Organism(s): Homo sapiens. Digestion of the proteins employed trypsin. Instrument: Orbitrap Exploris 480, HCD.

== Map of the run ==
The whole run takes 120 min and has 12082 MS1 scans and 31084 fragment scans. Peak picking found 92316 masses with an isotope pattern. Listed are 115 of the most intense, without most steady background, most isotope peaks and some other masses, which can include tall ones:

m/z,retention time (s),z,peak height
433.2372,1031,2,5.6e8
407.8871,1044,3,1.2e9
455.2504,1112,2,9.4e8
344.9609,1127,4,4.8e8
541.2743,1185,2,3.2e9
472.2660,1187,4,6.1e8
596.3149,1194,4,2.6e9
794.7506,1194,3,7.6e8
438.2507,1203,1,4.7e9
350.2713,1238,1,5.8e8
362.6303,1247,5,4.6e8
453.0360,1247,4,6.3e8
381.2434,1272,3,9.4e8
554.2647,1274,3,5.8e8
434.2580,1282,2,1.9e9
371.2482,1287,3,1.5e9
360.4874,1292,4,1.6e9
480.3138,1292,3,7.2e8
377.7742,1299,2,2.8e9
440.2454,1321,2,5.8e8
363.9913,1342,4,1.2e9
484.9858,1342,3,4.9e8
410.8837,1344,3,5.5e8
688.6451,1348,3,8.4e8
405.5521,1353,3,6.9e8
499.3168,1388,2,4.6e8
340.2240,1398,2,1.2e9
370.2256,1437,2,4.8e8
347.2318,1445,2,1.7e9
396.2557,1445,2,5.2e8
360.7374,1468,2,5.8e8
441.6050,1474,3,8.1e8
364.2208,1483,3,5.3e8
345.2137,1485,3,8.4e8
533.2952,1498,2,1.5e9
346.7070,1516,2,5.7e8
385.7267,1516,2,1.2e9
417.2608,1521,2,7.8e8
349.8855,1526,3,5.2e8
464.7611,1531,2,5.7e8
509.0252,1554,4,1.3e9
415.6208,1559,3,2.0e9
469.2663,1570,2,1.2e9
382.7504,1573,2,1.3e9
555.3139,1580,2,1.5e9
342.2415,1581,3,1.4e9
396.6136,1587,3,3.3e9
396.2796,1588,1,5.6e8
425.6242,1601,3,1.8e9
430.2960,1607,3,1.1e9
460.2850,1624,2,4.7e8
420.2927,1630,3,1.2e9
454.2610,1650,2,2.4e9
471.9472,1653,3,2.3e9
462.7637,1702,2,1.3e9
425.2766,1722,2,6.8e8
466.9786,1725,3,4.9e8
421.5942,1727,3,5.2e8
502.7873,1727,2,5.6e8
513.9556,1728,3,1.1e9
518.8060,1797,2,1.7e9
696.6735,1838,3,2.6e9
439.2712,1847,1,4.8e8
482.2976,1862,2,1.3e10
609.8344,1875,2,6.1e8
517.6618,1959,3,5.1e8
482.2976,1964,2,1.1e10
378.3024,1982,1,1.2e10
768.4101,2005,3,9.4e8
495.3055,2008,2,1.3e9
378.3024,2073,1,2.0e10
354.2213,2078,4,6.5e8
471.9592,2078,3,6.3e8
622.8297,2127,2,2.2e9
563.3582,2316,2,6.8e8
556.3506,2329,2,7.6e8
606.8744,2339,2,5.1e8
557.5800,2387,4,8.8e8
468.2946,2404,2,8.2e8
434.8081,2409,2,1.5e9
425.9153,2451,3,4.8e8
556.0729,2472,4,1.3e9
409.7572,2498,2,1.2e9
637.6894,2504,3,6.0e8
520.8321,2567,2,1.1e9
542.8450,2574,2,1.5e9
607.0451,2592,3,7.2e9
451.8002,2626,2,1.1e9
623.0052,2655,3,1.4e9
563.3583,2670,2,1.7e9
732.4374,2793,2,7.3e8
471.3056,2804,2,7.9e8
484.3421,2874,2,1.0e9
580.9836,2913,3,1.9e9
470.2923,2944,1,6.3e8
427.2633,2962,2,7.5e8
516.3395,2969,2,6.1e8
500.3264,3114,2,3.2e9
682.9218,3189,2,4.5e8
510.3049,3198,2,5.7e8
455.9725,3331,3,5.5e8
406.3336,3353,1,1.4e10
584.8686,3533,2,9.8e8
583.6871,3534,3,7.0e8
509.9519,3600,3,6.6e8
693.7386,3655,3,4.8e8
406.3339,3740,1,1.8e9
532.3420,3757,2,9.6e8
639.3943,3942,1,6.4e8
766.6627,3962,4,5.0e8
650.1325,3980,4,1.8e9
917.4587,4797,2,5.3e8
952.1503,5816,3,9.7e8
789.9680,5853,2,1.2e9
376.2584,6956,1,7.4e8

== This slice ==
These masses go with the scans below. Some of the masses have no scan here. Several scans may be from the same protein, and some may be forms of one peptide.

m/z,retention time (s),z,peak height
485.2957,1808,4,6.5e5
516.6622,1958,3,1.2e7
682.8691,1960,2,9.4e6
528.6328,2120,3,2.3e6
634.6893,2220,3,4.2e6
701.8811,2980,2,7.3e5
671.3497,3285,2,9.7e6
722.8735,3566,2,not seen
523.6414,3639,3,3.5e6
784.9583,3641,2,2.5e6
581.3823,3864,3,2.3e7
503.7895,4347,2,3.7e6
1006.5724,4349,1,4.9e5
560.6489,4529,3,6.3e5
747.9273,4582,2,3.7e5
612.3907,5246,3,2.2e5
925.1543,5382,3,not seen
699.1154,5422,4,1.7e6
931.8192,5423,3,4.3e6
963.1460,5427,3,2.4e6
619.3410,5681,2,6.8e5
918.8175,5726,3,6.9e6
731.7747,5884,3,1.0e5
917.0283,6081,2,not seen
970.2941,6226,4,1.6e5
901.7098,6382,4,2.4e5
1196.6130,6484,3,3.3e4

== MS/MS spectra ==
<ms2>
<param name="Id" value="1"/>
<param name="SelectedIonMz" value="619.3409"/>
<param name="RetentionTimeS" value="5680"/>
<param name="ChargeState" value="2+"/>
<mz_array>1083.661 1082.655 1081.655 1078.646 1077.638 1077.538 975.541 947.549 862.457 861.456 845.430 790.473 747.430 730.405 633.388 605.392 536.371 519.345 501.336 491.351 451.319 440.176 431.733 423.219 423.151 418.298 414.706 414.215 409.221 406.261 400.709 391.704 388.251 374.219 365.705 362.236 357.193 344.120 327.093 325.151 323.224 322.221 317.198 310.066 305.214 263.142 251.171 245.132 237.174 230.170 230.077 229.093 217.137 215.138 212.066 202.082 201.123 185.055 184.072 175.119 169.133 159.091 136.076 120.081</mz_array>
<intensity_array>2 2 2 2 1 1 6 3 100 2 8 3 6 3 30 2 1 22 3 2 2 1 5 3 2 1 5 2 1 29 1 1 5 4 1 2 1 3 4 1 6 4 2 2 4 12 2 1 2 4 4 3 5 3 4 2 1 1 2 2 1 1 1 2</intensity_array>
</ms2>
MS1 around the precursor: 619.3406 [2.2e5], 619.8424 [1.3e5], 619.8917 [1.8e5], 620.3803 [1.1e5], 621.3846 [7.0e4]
Call: (+304.21)-TLNNDIML
Confidence in the match: 0.99
Could also be: none found
Fragment annotation: internal ND-CO 202.082, internal NN 229.093, internal ND 230.077, y2-H2O 245.132, y2 263.142, cleaved tag 305.214, internal NND 344.120, b1 406.261, a2 491.351, b2-H2O 501.336, b2 519.345, a3 605.392, b3 633.388, b4-NH3 730.405, b4 747.430, b5-NH3 845.430, b5 862.457, a6 947.549, b6 975.541

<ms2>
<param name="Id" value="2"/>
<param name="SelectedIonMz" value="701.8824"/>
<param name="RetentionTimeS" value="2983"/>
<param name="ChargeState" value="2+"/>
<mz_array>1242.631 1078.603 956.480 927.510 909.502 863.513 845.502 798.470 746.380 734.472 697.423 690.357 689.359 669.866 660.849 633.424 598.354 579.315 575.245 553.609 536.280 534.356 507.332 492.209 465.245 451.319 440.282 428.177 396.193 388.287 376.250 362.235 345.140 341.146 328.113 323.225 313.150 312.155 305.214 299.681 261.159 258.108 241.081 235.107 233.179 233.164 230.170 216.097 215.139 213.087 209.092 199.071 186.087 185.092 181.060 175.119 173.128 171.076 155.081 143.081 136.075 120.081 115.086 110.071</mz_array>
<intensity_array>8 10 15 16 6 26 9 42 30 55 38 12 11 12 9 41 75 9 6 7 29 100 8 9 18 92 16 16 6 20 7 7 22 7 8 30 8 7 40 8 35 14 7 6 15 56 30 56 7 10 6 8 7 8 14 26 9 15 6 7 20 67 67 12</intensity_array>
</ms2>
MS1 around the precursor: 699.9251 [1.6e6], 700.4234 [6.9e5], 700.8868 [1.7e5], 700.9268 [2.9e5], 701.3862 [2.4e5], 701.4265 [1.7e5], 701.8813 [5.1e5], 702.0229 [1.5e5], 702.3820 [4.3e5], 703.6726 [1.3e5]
Call: LFSQETVM(+15.99)K(+304.21)
Confidence in the match: 0.99
Could also be: none found
Fragment annotation: immonium F 120.081, a2 233.164, b2 261.159, cleaved tag 305.214, internal SQE 345.140, y1 451.319, internal FSQE 492.209, y2-CH4SO 534.356, y2 598.354, y3-CH4SO 633.424, y3 697.423, y4-CH4SO 734.472, y4 798.470, y5-CH4SO 863.513, y5-H2O 909.502, y5 927.510, y7-CH4SO 1078.603

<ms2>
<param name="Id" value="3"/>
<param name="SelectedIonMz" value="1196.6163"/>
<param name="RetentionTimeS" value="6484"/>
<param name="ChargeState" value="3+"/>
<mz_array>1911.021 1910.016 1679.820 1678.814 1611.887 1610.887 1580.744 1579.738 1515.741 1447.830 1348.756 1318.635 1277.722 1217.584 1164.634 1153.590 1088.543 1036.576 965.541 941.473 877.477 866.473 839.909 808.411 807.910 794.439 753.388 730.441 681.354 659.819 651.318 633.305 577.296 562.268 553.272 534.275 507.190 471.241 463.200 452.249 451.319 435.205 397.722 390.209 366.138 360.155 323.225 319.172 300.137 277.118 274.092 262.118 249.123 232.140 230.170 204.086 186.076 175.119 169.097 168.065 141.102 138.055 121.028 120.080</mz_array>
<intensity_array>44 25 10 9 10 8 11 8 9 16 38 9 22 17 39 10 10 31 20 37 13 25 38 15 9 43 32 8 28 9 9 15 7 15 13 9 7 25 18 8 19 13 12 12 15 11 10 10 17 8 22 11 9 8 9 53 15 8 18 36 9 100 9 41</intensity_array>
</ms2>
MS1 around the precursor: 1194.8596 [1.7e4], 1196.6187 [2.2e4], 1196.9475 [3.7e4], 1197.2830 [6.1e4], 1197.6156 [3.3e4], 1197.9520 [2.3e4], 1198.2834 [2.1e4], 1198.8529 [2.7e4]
Call: (+304.21)-M(+15.99)TQIM(+15.99)FETFNVPAMYVAIQAVLSLYASGR
Confidence in the match: 0.99
Could also be: none found
Fragment annotation: immonium F 120.080, internal PA-CO 141.102, internal PA 169.097, y1 175.119, y2 232.140, internal TF 249.123, internal FN 262.118, internal FE 277.118, internal PAM 300.137, y3 319.172, y4 390.209, b1 452.249, internal PAMY 463.200, y5 553.272, internal PAMYV 562.268, internal PAMYVA 633.305, b3 681.354, b4-CH4SO 730.441, y7 753.388, b4 794.439, y8 866.473, b5-CH4SO 877.477, b5 941.473, y9 965.541, y10 1036.576, b6 1088.543, b7-CH4SO 1153.590, y11 1164.634, b7 1217.584, y12 1277.722, b8 1318.635, y13 1348.756, y14 1447.830, b10-CH4SO 1515.741, b10 1579.738, b10 isotope 1580.744, y15 1610.887, y15 isotope 1611.887, b11 1678.814, b11 isotope 1679.820, y18 1910.016, y18 isotope 1911.021

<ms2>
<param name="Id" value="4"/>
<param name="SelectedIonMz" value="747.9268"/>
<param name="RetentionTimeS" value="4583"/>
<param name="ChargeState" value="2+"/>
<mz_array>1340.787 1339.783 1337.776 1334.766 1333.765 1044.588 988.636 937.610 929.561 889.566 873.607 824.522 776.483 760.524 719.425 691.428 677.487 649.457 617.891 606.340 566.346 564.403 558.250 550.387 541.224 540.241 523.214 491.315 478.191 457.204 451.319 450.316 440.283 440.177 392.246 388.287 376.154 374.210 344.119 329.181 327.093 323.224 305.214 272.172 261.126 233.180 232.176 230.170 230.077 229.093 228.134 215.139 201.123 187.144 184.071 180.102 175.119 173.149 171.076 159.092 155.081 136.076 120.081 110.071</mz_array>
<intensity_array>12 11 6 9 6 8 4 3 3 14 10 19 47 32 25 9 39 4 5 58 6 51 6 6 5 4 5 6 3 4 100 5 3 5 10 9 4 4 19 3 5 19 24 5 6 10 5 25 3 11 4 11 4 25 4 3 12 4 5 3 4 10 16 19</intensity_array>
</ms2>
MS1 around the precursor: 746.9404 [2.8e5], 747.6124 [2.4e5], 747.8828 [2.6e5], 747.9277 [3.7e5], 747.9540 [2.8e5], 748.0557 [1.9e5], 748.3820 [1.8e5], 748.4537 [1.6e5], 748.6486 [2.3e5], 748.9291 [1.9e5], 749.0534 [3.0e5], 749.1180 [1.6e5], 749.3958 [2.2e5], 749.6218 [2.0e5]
Call: TLNNDIM(+15.99)LIK(+304.21)
Confidence in the match: 0.99
Could also be: none found
Fragment annotation: a2 187.144, b2 215.139, cleaved tag 305.214, b3 329.181, internal NND 344.119, internal IM(+15.99)L 374.210, internal DIM(+15.99) 376.154, y1 451.319, internal LNND 457.204, b5-H2O 540.241, b5-NH3 541.224, b5 558.250, y2 564.403, y3 677.487, y4-CH4SO 760.524, y4 824.522, y5-CH4SO 873.607, y5 937.610, y6-CH4SO 988.636

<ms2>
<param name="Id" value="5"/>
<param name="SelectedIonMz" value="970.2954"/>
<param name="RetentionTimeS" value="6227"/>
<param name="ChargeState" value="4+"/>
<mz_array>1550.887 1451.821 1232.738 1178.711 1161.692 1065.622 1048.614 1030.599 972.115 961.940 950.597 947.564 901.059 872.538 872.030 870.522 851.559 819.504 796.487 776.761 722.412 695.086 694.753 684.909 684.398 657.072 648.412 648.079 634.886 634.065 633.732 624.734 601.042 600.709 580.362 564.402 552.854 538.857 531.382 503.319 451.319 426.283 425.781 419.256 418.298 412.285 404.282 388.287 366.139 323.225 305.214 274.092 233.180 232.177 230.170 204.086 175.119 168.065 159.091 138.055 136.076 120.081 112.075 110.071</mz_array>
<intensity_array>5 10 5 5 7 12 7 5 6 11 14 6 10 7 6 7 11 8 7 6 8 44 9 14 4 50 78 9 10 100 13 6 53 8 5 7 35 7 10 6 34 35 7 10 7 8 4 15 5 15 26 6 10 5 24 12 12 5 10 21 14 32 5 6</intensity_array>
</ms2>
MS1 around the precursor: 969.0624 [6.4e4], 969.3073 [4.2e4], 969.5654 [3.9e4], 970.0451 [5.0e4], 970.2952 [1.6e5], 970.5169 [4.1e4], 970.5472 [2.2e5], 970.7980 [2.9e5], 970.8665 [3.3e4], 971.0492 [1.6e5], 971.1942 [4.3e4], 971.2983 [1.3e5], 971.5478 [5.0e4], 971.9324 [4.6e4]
Call: (+304.21)-NK(+304.21)PGVYTK(+304.21)VC(+47.98)NYVSWIK(+304.21)QTIASN
Confidence in the match: 0.85
Could also be: something else (0.15)
Fragment annotation: immonium Y 136.076, immonium W 159.091, cleaved tag 305.214, b1 419.256, b2²⁺ 426.283, b4²⁺ 503.319, b5²⁺ 552.854, b8³⁺ 601.042, b9³⁺ 634.065, b10³⁺ 684.398, b7²⁺ 684.909, b11³⁺ 722.412, b12³⁺ 776.761, internal VYTK(+304.21) 796.487, internal SWIK(+304.21) 819.504, b2 851.559, b8²⁺ 901.059, b9²⁺ 950.597, y7 1065.622, y8 1178.711, y10 1451.821, y11 1550.887

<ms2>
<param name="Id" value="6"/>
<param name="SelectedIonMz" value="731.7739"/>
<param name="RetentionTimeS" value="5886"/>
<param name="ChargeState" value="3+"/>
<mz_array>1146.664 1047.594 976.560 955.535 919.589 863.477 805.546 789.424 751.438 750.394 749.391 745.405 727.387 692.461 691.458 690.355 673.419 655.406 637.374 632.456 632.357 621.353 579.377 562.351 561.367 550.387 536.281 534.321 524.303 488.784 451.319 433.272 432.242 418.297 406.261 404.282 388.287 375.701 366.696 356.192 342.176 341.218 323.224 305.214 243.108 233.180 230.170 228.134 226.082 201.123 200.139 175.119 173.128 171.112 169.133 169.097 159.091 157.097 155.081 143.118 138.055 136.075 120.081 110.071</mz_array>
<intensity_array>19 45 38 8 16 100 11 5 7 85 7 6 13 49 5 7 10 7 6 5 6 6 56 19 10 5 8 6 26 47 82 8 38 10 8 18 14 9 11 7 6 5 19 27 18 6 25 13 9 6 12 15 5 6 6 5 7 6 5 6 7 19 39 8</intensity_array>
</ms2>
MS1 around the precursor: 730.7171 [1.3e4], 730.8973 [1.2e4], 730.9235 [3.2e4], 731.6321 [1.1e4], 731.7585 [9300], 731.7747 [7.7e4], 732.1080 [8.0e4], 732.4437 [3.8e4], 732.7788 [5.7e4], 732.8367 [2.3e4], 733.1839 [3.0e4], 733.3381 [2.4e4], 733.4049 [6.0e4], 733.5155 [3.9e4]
Call: (+304.21)-QTSEILAVQNLLQK(+304.21)
Confidence in the match: 0.99
Could also be: none found
Fragment annotation: internal AV-CO 143.118, internal AV 171.112, internal VQ-CO 200.139, internal VQ 228.134, internal QN 243.108, cleaved tag 305.214, internal NLL 341.218, internal VQN 342.176, internal QNL 356.192, b1 433.272, y1 451.319, b2 534.321, y2-H2O 561.367, y2-NH3 562.351, y2 579.377, b3 621.353, y3 692.461, b4 750.394, y4 805.546, b5 863.477, y5 919.589, b6 976.560, b7 1047.594, b8 1146.664

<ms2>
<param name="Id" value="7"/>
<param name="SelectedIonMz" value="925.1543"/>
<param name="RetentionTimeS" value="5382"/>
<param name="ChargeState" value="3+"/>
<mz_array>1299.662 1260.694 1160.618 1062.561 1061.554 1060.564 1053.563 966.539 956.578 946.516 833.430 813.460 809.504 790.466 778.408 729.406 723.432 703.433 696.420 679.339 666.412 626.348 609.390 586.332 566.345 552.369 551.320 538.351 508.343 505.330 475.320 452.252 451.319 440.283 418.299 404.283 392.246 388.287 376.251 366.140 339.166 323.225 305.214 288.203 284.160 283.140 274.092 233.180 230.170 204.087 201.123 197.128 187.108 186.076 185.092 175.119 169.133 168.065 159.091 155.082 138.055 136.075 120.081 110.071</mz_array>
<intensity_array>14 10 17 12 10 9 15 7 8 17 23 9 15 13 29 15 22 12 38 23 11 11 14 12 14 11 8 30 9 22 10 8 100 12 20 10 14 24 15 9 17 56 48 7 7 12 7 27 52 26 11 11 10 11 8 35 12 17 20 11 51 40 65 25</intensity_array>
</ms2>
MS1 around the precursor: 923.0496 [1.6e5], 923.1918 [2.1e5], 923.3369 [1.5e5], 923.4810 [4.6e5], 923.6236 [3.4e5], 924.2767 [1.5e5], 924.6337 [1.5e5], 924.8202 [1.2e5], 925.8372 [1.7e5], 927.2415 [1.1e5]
Call: (+304.21)-LGEDNIN(+0.98)VVEGNEQFISASK(+304.21) picked at isotope +1
Confidence in the match: 0.90
Could also be: none found
Fragment annotation: immonium F 120.081, cleaved tag 305.214, b1 418.299, y1 451.319, b2 475.320, y2 538.351, y3 609.390, y4 696.420, y5 809.504, b5 833.430, b6 946.516, y6 956.578, b7 1061.554, b7 isotope 1062.561, b8 1160.618

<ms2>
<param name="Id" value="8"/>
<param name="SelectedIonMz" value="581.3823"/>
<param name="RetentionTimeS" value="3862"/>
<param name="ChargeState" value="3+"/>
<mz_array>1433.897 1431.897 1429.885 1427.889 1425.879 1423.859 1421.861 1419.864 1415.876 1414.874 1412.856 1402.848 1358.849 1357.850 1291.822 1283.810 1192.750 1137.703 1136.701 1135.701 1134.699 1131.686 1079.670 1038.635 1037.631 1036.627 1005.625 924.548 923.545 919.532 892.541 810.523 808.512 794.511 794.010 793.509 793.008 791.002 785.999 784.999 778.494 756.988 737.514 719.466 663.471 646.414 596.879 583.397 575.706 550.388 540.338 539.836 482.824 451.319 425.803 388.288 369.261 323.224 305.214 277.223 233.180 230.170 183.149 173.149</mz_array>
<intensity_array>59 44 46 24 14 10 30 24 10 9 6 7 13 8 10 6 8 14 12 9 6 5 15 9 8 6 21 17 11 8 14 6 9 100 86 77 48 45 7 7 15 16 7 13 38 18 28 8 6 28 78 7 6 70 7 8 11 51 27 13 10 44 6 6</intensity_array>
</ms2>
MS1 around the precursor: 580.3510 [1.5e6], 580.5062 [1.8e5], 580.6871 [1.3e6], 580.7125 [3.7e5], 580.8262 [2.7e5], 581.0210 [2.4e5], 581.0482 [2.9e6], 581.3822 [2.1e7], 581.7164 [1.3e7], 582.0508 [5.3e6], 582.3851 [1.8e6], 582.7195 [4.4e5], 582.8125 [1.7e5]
Call: (+304.21)-K(+304.21)LNDLVK(+304.21)
Confidence in the match: 0.99
Could also be: none found
Fragment annotation: cleaved tag 305.214, b1²⁺ 369.261, b2²⁺ 425.803, y1 451.319, b3²⁺ 482.824, b4²⁺ 540.338, y2 550.388, precursor-NH3³⁺ 575.706, b5²⁺ 596.879, b6²⁺ 646.414, y3 663.471, b1 737.514, y4 778.494, y5 892.541, y6 1005.625, b4 1079.670, b5 1192.750, b6 1291.822

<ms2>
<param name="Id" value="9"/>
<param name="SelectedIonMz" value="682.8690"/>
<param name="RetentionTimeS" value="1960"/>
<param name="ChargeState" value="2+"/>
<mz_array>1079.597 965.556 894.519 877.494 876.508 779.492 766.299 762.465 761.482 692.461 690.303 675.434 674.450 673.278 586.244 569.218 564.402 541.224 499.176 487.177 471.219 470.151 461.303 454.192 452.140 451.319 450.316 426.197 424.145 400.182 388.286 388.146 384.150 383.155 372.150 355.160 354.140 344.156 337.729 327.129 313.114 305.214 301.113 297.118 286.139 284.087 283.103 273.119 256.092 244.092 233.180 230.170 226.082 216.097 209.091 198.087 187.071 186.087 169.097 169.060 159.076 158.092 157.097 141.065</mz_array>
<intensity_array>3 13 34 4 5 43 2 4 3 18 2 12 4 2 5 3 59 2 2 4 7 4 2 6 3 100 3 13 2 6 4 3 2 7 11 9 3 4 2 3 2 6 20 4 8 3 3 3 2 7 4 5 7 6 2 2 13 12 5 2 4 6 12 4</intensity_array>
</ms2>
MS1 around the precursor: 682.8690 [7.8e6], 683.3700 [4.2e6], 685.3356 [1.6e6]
Call: VGENADSQIK(+304.21)
Confidence in the match: 0.99
Could also be: none found
Fragment annotation: b2 157.097, internal NA-CO 158.092, internal GE-CO 159.076, internal GE-H2O 169.060, internal NA 186.087, internal GE 187.071, internal SQ-H2O 198.087, internal SQ 216.097, internal EN-H2O 226.082, internal EN 244.092, internal GEN-H2O 283.103, b3 286.139, internal GEN 301.113, cleaved tag 305.214, internal GENA 372.150, b4-NH3 383.155, internal NADS 388.146, b4 400.182, y1 451.319, b5-NH3 454.192, b5 471.219, y2 564.402, b6-NH3 569.218, b6 586.244, b7 673.278, y3-H2O 674.450, y3-NH3 675.434, y3 692.461, y4-H2O 761.482, y4-NH3 762.465, y4 779.492, y5-H2O 876.508, y5-NH3 877.494, y5 894.519, y6 965.556, y7 1079.597

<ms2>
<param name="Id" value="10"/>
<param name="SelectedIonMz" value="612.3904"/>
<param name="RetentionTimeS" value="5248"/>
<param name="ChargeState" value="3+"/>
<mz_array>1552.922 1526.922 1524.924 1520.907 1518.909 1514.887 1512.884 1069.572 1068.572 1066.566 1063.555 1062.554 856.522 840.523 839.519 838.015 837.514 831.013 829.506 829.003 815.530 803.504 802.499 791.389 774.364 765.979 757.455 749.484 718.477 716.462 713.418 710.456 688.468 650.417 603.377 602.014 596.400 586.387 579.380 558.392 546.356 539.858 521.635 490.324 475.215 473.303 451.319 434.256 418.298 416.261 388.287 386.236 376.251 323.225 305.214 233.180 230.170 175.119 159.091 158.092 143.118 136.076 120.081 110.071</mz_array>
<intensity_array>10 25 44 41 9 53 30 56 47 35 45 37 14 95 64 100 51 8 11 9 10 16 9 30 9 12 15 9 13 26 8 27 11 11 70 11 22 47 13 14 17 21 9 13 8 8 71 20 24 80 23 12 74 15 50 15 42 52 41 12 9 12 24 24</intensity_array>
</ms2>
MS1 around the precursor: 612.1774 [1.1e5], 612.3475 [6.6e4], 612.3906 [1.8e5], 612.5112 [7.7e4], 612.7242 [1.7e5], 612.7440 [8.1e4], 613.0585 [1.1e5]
Call: (+304.21)-E(+14.02)VK(+304.21)VLLDQLR
Confidence in the match: 0.45
Could also be: something else (0.55)
Fragment annotation: y1-NH3 158.092, y1 175.119, cleaved tag 305.214, y3 416.261, b3²⁺ 490.324, b4²⁺ 539.858, b5²⁺ 596.400, b7²⁺ 710.456, y6 757.455, b8-NH3²⁺ 765.979, y7 856.522

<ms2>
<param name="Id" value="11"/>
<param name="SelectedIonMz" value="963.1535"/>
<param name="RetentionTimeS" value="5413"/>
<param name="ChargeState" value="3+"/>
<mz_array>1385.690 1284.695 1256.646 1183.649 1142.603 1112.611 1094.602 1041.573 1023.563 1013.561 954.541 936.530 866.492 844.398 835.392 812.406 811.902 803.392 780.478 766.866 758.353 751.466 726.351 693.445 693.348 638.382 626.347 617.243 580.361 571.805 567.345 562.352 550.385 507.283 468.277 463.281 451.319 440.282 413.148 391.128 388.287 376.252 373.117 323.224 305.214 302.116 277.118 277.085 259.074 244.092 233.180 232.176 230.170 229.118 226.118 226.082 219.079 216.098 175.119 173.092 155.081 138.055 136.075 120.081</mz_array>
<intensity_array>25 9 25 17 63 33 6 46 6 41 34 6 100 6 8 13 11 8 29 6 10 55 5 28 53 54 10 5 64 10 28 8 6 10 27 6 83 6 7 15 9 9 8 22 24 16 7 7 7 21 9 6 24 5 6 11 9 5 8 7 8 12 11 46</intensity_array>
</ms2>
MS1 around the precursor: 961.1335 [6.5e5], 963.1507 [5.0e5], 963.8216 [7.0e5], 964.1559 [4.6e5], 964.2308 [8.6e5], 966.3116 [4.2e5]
Call: (+304.21)-YVALDFENEM(+15.99)ATAASSSSLEK(+304.21)
Confidence in the match: 0.99
Could also be: none found
Fragment annotation: immonium F 120.081, immonium Y 136.075, internal AT-H2O 155.081, internal AT 173.092, internal EN-CO 216.098, internal M(+15.99)A 219.079, internal EN-H2O 226.082, internal LD 229.118, internal EN 244.092, internal EM(+15.99)-H2O 259.074, internal EM(+15.99) 277.085, internal FE 277.118, cleaved tag 305.214, internal NEM(+15.99)-H2O 373.117, internal NEM(+15.99) 391.128, a1 440.282, y1 451.319, b1 468.277, y2-H2O 562.352, b2 567.345, y2 580.361, b3 638.382, y3 693.445, b4 751.466, y4 780.478, b5 866.492, y6-H2O 936.530, y6 954.541, b6 1013.561, y7-H2O 1023.563, y7 1041.573, y8-H2O 1094.602, y8 1112.611, b7 1142.603, y9 1183.649, b8 1256.646, y10 1284.695, b9 1385.690

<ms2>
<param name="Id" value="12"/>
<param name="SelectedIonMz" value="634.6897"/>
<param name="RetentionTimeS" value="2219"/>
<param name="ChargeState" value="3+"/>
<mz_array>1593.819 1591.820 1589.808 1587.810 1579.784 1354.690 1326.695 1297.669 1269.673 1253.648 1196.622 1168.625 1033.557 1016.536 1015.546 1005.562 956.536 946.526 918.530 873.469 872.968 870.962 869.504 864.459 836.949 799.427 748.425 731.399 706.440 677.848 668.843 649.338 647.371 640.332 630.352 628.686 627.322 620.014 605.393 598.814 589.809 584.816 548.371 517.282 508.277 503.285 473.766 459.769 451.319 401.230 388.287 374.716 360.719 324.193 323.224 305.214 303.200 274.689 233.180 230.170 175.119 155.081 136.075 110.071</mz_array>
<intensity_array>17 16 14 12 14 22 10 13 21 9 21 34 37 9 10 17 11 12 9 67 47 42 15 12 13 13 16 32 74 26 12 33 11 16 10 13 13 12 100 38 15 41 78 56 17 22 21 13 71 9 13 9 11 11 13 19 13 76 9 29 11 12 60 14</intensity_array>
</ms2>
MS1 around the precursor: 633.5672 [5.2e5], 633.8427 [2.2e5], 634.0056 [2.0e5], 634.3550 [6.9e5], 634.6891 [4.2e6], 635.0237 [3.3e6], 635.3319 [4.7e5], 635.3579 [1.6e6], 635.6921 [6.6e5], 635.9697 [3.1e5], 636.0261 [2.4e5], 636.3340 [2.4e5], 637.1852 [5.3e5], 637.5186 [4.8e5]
Call: (+304.21)-RGETPTSYTGPK(+304.21)
Confidence in the match: 0.99
Could also be: none found
Fragment annotation: immonium Y 136.075, internal GP 155.081, y2²⁺ 274.689, y3²⁺ 303.200, cleaved tag 305.214, b3²⁺ 324.193, b4²⁺ 374.716, y1 451.319, b6²⁺ 473.766, b7-H2O²⁺ 508.277, b7²⁺ 517.282, y2 548.371, b8-H2O²⁺ 589.809, b8²⁺ 598.814, y3 605.393, precursor-H2O³⁺ 628.686, b3-NH3 630.352, b9-H2O²⁺ 640.332, b9²⁺ 649.338, b10-H2O²⁺ 668.843, b10²⁺ 677.848, y4 706.440, b4-NH3 731.399, b4 748.425, y5 869.504, a6 918.530, b6 946.526, y6 956.536, a7 1005.562, b7-H2O 1015.546, b7-NH3 1016.536, b7 1033.557, a8 1168.625, b8 1196.622, a9 1269.673, b9 1297.669, a10 1326.695, b10 1354.690

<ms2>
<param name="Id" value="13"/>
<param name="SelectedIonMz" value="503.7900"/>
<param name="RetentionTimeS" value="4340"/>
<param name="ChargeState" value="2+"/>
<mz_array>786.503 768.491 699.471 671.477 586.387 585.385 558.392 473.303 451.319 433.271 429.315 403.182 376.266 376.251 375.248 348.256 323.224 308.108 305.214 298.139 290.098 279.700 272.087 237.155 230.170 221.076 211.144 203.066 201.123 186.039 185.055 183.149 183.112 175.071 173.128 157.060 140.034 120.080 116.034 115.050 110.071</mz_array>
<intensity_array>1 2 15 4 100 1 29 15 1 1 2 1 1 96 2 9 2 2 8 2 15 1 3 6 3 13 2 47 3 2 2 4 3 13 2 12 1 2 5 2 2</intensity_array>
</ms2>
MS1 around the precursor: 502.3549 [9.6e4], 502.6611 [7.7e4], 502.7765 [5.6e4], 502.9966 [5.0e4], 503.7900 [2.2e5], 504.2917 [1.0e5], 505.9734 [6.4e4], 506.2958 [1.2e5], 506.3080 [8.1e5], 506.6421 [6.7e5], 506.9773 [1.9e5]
Call: (+304.21)-APILSDS
Confidence in the match: 0.95
Could also be: none found
Fragment annotation: internal LS-CO 173.128, internal LS-H2O 183.112, internal PI-CO 183.149, internal LS 201.123, y2-H2O 203.066, internal PI 211.144, y2 221.076, y3-H2O 290.098, cleaved tag 305.214, y3 308.108, a1 348.256, b1 376.251, y4-H2O 403.182, b2 473.303, a3 558.392, b3 586.387, a4 671.477, b4 699.471, b5-H2O 768.491, b5 786.503

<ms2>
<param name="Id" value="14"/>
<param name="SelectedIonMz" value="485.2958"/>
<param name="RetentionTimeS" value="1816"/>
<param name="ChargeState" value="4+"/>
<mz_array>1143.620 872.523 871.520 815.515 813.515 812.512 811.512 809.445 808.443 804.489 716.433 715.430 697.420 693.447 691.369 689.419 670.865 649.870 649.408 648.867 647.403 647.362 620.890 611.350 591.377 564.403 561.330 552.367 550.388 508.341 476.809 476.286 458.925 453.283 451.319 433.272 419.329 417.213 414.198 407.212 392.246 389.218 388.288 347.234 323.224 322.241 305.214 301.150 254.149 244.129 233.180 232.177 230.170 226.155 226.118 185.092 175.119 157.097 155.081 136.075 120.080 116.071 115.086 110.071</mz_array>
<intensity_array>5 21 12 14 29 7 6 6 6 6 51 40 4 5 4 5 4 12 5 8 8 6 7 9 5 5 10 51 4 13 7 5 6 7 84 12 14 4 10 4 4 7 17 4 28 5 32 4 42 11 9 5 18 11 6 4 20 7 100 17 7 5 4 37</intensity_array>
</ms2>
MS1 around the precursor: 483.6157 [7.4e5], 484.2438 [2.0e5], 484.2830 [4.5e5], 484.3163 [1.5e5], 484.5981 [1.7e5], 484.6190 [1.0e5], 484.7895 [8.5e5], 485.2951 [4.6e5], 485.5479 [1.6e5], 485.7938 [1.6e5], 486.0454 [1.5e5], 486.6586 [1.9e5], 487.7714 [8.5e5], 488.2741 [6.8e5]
Call: (+304.21)-QQHDK(+304.21)EIK(+304.21)
Confidence in the match: 0.95
Could also be: none found
Fragment annotation: immonium H 110.071, cleaved tag 305.214, b4²⁺ 407.212, b1 433.272, y1 451.319, b6³⁺ 458.925, b2 561.330, y2 564.403, y5²⁺ 620.890, y6²⁺ 689.419, y3 693.447

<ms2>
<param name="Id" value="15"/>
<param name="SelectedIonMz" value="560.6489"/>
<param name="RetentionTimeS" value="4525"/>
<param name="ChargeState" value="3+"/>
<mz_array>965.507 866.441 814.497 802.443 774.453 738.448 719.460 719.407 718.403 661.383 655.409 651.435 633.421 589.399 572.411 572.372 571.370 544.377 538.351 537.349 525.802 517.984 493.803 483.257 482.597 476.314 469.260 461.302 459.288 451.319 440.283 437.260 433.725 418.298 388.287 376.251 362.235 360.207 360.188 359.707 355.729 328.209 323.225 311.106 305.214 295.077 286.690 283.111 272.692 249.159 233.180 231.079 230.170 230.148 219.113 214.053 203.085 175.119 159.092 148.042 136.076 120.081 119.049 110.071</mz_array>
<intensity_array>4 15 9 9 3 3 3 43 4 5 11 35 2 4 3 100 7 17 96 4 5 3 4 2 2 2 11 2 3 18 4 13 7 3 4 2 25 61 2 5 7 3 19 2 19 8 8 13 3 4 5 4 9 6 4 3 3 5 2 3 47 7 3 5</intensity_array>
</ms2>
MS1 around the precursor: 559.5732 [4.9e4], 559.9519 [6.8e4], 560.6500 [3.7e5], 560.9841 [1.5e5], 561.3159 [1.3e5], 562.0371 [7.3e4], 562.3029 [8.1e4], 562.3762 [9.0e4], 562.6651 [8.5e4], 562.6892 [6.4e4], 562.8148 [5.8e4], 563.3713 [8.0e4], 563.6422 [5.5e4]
Call: (+304.21)-GPLM(+15.99)M(+15.99)YISK(+304.21)
Confidence in the match: 0.99
Could also be: none found
Fragment annotation: immonium Y 136.076, internal M(+15.99)Y-CO 283.111, internal M(+15.99)M(+15.99) 295.077, cleaved tag 305.214, internal M(+15.99)Y 311.106, b1 362.235, y1 451.319, b2 459.288, y2 538.351, a3 544.377, b3 572.372, y3-H2O 633.421, y3 651.435, b4-CH4SO 655.409, b4 719.407, b5-CH4SO 802.443, y4 814.497, b5 866.441, b6-CH4SO 965.507

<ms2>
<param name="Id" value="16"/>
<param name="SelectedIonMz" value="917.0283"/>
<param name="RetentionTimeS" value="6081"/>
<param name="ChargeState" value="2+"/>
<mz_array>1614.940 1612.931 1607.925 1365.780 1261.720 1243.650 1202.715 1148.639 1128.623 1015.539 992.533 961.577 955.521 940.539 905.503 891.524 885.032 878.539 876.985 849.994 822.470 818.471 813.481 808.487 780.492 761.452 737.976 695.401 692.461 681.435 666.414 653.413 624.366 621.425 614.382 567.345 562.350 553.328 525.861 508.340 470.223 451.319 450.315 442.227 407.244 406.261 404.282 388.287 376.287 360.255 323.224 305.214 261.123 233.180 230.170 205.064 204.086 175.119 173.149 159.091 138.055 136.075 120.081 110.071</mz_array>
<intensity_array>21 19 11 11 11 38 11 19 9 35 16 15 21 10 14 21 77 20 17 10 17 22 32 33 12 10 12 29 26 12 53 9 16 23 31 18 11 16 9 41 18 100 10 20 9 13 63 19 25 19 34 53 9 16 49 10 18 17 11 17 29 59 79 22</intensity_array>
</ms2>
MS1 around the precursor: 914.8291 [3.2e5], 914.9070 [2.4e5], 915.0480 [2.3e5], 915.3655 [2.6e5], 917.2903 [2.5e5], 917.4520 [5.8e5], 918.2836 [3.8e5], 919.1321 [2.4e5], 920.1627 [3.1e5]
Call: (+304.21)-VYGALM(+15.99)WALGK(+304.21)
Confidence in the match: 0.99
Could also be: none found
Fragment annotation: immonium Y 136.075, immonium W 159.091, cleaved tag 305.214, a1 376.287, b1 404.282, y1 451.319, y2 508.340, b2 567.345, y3 621.425, b3 624.366, y4 692.461, b4 695.401, a5 780.492, b5 808.487, y5 878.539, precursor-CH4SO²⁺ 885.032, b6-CH4SO 891.524, b6 955.521, y6-CH4SO 961.577, b8-CH4SO 1148.639, y9-CH4SO 1202.715, b9-CH4SO 1261.720, y10-CH4SO 1365.780

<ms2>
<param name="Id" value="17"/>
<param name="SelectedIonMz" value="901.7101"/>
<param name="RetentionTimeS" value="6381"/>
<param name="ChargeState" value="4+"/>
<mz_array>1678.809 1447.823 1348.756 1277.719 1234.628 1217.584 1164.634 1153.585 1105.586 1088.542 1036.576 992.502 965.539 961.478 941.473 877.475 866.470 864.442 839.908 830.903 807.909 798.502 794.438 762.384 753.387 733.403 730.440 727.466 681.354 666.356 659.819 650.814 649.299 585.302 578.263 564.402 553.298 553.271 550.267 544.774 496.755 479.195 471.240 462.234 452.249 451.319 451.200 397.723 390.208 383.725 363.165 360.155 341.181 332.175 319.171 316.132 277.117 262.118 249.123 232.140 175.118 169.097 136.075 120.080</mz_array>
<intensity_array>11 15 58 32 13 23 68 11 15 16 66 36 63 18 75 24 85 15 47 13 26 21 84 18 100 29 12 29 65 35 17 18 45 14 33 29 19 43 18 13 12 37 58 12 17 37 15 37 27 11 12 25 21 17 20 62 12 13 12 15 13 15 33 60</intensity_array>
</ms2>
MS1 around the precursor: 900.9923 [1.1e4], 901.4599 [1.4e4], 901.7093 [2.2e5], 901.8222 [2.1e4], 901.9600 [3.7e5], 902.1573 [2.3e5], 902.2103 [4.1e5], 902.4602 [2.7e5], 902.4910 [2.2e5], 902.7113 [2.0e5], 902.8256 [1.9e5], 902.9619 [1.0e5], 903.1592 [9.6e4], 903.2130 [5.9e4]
Call: (+304.21)-M(+31.99)TQIMFETFNVPAM(+15.99)YVAIQAVLSLYASGR
Confidence in the match: 0.45
Could also be: (+304.21)-M(+31.99)TQIMFETFNVP(+15.99)AMYVAIQAVLSLYASGR (0.25); (+304.21)-MTQIM(+31.99)FETFNVPAM(+15.99)YVAIQAVLSLYASGR (0.20)
Localization is not certain.
Fragment annotation under the best match: immonium F 120.080, immonium Y 136.075, internal PA 169.097, y1 175.118, y2 232.140, internal TF 249.123, internal FN 262.118, internal FE 277.117, internal PAM(+15.99) 316.132, y3 319.171, internal TFN 363.165, y4 390.208, internal TFNV 462.234, internal PAM(+15.99)Y 479.195, y5 553.271, internal PAM(+15.99)YV 578.263, internal PAM(+15.99)YVA 649.299, y6 666.356, y7 753.387, y8 866.470, b5 941.473, y9 965.539, y10 1036.576, b6 1088.542, y11 1164.634, b7 1217.584, y12 1277.719, y13 1348.756, y14 1447.823, b11 1678.809

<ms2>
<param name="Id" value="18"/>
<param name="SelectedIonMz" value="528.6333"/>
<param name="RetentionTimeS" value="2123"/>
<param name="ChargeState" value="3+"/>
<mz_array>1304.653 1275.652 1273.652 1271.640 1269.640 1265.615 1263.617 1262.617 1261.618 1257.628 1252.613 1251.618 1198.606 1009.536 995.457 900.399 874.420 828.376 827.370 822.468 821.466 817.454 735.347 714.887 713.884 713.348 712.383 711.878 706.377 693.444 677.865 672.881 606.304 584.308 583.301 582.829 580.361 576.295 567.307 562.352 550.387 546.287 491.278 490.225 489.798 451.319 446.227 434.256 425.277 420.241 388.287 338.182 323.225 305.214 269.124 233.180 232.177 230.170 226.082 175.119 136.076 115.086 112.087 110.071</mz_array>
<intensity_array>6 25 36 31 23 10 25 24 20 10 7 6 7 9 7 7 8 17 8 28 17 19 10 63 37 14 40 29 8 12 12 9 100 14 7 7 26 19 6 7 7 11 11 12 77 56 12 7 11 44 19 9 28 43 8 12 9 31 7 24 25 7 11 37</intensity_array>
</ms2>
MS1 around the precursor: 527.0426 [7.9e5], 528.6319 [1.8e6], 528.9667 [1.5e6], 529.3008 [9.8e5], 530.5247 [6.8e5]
Call: (+304.21)-DADERIEK(+304.21)
Confidence in the match: 0.99
Could also be: none found
Fragment annotation: immonium R-NH3 112.087, cleaved tag 305.214, b1 420.241, y4²⁺ 425.277, b5²⁺ 446.227, y1 451.319, y5²⁺ 489.798, b2 491.278, y2-H2O 562.352, y2 580.361, y7²⁺ 582.829, b3 606.304, y3 693.444, b4 735.347, b5-NH3 874.420

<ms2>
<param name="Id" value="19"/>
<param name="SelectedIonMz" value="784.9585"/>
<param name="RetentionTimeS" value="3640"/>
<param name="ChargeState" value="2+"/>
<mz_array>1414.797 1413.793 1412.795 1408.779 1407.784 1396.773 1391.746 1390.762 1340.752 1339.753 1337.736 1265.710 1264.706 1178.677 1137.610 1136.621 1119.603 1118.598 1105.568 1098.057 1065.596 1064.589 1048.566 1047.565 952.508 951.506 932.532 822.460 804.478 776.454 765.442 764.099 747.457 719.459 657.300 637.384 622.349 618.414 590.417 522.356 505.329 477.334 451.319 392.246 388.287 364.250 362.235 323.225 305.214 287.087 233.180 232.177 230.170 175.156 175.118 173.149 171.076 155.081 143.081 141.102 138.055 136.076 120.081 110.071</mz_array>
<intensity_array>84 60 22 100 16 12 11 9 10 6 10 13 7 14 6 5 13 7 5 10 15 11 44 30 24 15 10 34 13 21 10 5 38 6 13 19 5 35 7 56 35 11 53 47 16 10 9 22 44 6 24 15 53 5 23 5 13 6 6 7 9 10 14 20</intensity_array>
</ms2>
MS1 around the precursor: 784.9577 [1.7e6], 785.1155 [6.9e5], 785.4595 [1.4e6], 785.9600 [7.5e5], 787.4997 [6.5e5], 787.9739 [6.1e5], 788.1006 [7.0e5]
Call: (+304.21)-SLLEGQDAK(+304.21)
Confidence in the match: 0.99
Could also be: none found
Fragment annotation: cleaved tag 305.214, a1 364.250, b1 392.246, y1 451.319, a2 477.334, b2 505.329, y2 522.356, a3 590.417, b3 618.414, y3 637.384, a4 719.459, b4 747.457, y4 765.442, precursor-NH3²⁺ 776.454, b5 804.478, y5 822.460, b6 932.532, y6 951.506, b7 1047.565, y7 1064.589, b8 1118.598

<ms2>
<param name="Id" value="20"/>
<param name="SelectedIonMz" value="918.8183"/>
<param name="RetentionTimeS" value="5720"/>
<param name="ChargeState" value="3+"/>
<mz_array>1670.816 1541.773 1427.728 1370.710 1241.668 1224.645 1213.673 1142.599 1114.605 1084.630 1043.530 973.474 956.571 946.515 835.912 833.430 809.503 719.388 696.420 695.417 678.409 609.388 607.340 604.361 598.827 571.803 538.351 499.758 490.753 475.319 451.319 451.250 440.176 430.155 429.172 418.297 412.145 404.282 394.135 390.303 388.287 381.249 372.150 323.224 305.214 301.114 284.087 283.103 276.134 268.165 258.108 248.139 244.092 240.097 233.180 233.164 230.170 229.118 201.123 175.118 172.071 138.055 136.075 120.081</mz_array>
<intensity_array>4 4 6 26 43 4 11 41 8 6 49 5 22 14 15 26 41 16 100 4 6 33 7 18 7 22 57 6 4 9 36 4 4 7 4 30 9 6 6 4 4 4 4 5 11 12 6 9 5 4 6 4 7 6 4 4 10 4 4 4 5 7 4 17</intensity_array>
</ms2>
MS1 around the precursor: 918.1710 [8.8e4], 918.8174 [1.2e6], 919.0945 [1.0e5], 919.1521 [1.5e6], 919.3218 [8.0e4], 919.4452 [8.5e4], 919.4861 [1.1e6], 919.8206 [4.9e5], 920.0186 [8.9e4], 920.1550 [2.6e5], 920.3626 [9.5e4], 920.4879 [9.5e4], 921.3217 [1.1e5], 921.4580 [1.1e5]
Call: (+304.21)-LGEDNIN(-17.03)VVEGNEQFISASK(+304.21)
Confidence in the match: 0.75
Could also be: something else (0.25)
Fragment annotation: immonium F 120.081, internal GN 172.071, internal IS 201.123, internal VE 229.118, internal EQ-H2O 240.097, internal NE 244.092, internal QF-CO 248.139, internal EQ 258.108, internal QF 276.134, internal EGN-H2O 283.103, internal EGN 301.114, cleaved tag 305.214, internal NEQ 372.150, a1 390.303, b1 418.297, internal GNEQ 429.172, internal EGNE 430.155, internal DNIN(-17.03) 440.176, y1 451.319, b2 475.319, y2 538.351, y8-NH3²⁺ 598.827, b3 604.361, y8²⁺ 607.340, y3 609.388, y4-H2O 678.409, y4 696.420, b4 719.388, y5 809.503, b5 833.430, b6 946.515, y6 956.571, b7 1043.530, y7 1084.630, a8 1114.605, b8 1142.599, y8 1213.673, b9-NH3 1224.645, b9 1241.668, b10 1370.710, b11 1427.728, b12 1541.773, b13 1670.816

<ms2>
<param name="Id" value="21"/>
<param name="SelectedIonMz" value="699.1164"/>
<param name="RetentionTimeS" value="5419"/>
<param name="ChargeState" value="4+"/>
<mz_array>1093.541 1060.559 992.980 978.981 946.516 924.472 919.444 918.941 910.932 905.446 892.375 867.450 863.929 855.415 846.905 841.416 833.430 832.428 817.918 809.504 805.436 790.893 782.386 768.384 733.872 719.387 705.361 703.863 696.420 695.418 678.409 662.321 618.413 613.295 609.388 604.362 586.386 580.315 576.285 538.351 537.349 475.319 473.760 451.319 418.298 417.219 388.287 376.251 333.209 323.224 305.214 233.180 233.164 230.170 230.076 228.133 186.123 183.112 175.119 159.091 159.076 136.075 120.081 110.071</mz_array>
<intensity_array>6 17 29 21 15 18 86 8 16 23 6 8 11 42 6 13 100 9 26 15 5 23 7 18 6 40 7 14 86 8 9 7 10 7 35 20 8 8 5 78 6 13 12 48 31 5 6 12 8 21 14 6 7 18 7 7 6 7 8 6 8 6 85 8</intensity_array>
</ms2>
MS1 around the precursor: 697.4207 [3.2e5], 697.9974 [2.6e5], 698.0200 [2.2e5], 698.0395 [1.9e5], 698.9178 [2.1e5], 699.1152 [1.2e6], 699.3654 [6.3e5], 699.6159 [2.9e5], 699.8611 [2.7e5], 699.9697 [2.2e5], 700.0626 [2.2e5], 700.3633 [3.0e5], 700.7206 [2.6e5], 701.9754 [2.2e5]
Call: (+304.21)-LGEDNINVVEGNEQFISASK(+304.21) and a sodium ion in place of a proton (+21.982 Da), position not fixed by the fragments
Confidence in the match: 0.90
Could also be: none found
Fragment annotation: immonium F 120.081, internal SA 159.076, internal NI 228.133, internal DN 230.076, cleaved tag 305.214, b1 418.298, y1 451.319, b2 475.319, y2 538.351, b3 604.362, y3 609.388, y4-H2O 678.409, y4 696.420, b4 719.387, y11²⁺ 768.384, a5 805.436, y5 809.504, y12²⁺ 817.918, b5 833.430, y13²⁺ 867.450, y14²⁺ 924.472, b6 946.516, b7 1060.559

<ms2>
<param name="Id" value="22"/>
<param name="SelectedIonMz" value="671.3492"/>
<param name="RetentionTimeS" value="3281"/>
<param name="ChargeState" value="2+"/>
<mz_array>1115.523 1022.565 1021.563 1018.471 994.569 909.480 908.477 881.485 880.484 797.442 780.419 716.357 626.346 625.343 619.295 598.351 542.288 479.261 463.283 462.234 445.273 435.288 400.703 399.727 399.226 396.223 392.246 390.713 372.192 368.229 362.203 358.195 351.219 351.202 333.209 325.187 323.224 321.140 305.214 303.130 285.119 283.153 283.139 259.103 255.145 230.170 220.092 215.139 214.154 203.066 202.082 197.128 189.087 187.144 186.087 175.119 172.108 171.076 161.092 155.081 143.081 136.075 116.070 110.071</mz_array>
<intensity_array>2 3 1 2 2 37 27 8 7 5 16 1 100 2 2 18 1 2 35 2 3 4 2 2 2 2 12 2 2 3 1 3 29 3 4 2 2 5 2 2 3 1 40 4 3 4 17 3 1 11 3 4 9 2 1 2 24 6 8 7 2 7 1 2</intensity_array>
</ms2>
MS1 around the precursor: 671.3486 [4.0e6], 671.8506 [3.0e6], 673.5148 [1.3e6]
Call: (+304.21)-SAYPGQITSN
Confidence in the match: 0.99
Could also be: none found
Fragment annotation: immonium Y 136.075, internal PG 155.081, internal TS-CO 161.092, internal TS-H2O 171.076, internal GQ 186.087, internal IT-CO 187.144, internal TS 189.087, internal IT-H2O 197.128, y2-H2O 202.082, y2-NH3 203.066, internal IT 215.139, y2 220.092, internal PGQ 283.139, y3-H2O 303.130, cleaved tag 305.214, y3 321.140, b1 392.246, internal PGQI 396.223, a2 435.288, b2-H2O 445.273, b2 463.283, a3 598.351, b3 626.346, y7 716.357, b5 780.419, a6 880.484, b6 908.477, b7 1021.563

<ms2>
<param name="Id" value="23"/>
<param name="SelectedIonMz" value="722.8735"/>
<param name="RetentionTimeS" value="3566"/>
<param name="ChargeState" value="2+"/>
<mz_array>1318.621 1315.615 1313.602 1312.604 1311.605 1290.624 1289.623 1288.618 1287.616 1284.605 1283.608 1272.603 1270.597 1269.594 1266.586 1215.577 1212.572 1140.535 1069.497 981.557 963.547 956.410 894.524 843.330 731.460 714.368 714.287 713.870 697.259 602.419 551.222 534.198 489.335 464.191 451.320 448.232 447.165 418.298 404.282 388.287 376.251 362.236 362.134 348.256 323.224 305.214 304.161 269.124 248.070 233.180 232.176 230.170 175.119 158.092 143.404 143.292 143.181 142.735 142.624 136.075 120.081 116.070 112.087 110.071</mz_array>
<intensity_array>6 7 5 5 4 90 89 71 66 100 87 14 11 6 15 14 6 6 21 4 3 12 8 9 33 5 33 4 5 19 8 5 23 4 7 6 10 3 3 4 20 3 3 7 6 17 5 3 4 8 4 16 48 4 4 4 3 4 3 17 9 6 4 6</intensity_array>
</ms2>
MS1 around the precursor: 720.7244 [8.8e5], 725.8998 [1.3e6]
Call: (+304.21)-ALIEYSC(+57.02)ER
Confidence in the match: 0.99
Could also be: none found
Fragment annotation: immonium R-NH3 112.087, immonium Y 136.075, y1-NH3 158.092, y1 175.119, y2 304.161, cleaved tag 305.214, a1 348.256, b1 376.251, y3-NH3 447.165, y3 464.191, b2 489.335, y4-NH3 534.198, y4 551.222, b3 602.419, y5-NH3 697.259, precursor-H2O²⁺ 713.870, y5 714.287, precursor-H2O²⁺ isotope 714.368, b4 731.460, y6 843.330, b5 894.524, y7 956.410, b6-H2O 963.547, b6 981.557, y8 1069.497

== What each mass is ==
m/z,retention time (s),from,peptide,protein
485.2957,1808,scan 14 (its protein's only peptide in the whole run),(+304.21)-QQHDK(+304.21)EIK(+304.21),GOLGB1 (rests on one peptide)
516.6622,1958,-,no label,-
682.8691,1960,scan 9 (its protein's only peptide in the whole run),VGENADSQIK(+304.21),H1-0 (rests on one peptide)
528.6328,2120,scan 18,(+304.21)-DADERIEK(+304.21),DCTN1
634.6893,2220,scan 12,(+304.21)-RGETPTSYTGPK(+304.21),MAMDC2
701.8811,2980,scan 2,LFSQETVM(+15.99)K(+304.21),APMAP
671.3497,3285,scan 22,(+304.21)-SAYPGQITSN,"PRSS1 of Bos taurus, a contaminant"
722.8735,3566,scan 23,(+304.21)-ALIEYSC(+57.02)ER,MAMDC2
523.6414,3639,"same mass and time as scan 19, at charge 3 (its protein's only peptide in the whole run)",(+304.21)-SLLEGQDAK(+304.21),"KRT15 (or a close relative), a contaminant (rests on one peptide)"
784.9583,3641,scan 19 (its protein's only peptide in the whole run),(+304.21)-SLLEGQDAK(+304.21),"KRT15 (or a close relative), a contaminant (rests on one peptide)"
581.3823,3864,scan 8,(+304.21)-K(+304.21)LNDLVK(+304.21),EHD2
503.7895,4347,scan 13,(+304.21)-APILSDS,"PRSS1 of Bos taurus, a contaminant"
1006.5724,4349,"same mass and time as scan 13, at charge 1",(+304.21)-APILSDS,"PRSS1 of Bos taurus, a contaminant"
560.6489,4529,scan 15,(+304.21)-GPLM(+15.99)M(+15.99)YISK(+304.21),EEF2
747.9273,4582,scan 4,TLNNDIM(+15.99)LIK(+304.21),"PRSS1 of Bos taurus, a contaminant"
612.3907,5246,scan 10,(+304.21)-E(+14.02)VK(+304.21)VLLDQLR (only a guess),"APMAP, if the peptide is right"
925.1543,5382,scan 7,(+304.21)-LGEDNIN(+0.98)VVEGNEQFISASK(+304.21) picked at isotope +1,"PRSS1 of Bos taurus, a contaminant"
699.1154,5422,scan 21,"(+304.21)-LGEDNINVVEGNEQFISASK(+304.21) plus a sodium ion in place of a proton (+21.982 Da), site not determined","PRSS1 of Bos taurus, a contaminant"
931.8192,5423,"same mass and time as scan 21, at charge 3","(+304.21)-LGEDNINVVEGNEQFISASK(+304.21) and a sodium ion in place of a proton (+21.982 Da), position not fixed by the fragments","PRSS1 of Bos taurus, a contaminant"
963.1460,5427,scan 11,(+304.21)-YVALDFENEM(+15.99)ATAASSSSLEK(+304.21),ACTA2 (or a close relative)
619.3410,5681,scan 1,(+304.21)-TLNNDIML,"PRSS1 of Bos taurus, a contaminant"
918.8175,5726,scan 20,(+304.21)-LGEDNIN(-17.03)VVEGNEQFISASK(+304.21) (uncertain),"PRSS1 of Bos taurus, a contaminant, if the peptide is right"
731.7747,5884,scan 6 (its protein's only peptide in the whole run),(+304.21)-QTSEILAVQNLLQK(+304.21),UACA (rests on one peptide)
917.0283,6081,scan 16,(+304.21)-VYGALM(+15.99)WALGK(+304.21),EHD2
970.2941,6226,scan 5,(+304.21)-NK(+304.21)PGVYTK(+304.21)VC(+47.98)NYVSWIK(+304.21)QTIASN,"PRSS1 of Bos taurus, a contaminant"
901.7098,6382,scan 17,(+304.21)-M(+31.99)TQIMFETFNVPAM(+15.99)YVAIQAVLSLYASGR (site uncertain),ACTA2 (or a close relative)
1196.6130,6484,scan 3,(+304.21)-M(+15.99)TQIM(+15.99)FETFNVPAMYVAIQAVLSLYASGR,ACTA2 (or a close relative)

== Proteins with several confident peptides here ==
- Scans 1, 4, 5, 7, 13, 21 and 22: 6 peptides of Serine protease 1 (PRSS1, P00760, Bos taurus), a common contaminant. These scans cover residues 73-92, 103-112, 163-169, 173-182 and 224-246 of its 246 residues. Scan 20 may belong here too.
- Scans 3, 11 and 17: 2 peptides of Actin, aortic smooth muscle (ACTA2, P62736). These scans cover residues 121-149 and 220-240 of its 377 residues. Each could also come from a close relative.
- Scans 8 and 16: 2 peptides of EH domain-containing protein 2 (EHD2, Q9NZN4). These scans cover residues 232-242 and 293-299 of its 543 residues.
- Scans 12 and 23: 2 peptides of MAM domain-containing protein 2 (MAMDC2, Q7Z304). These scans cover residues 532-543 and 626-634 of its 686 residues.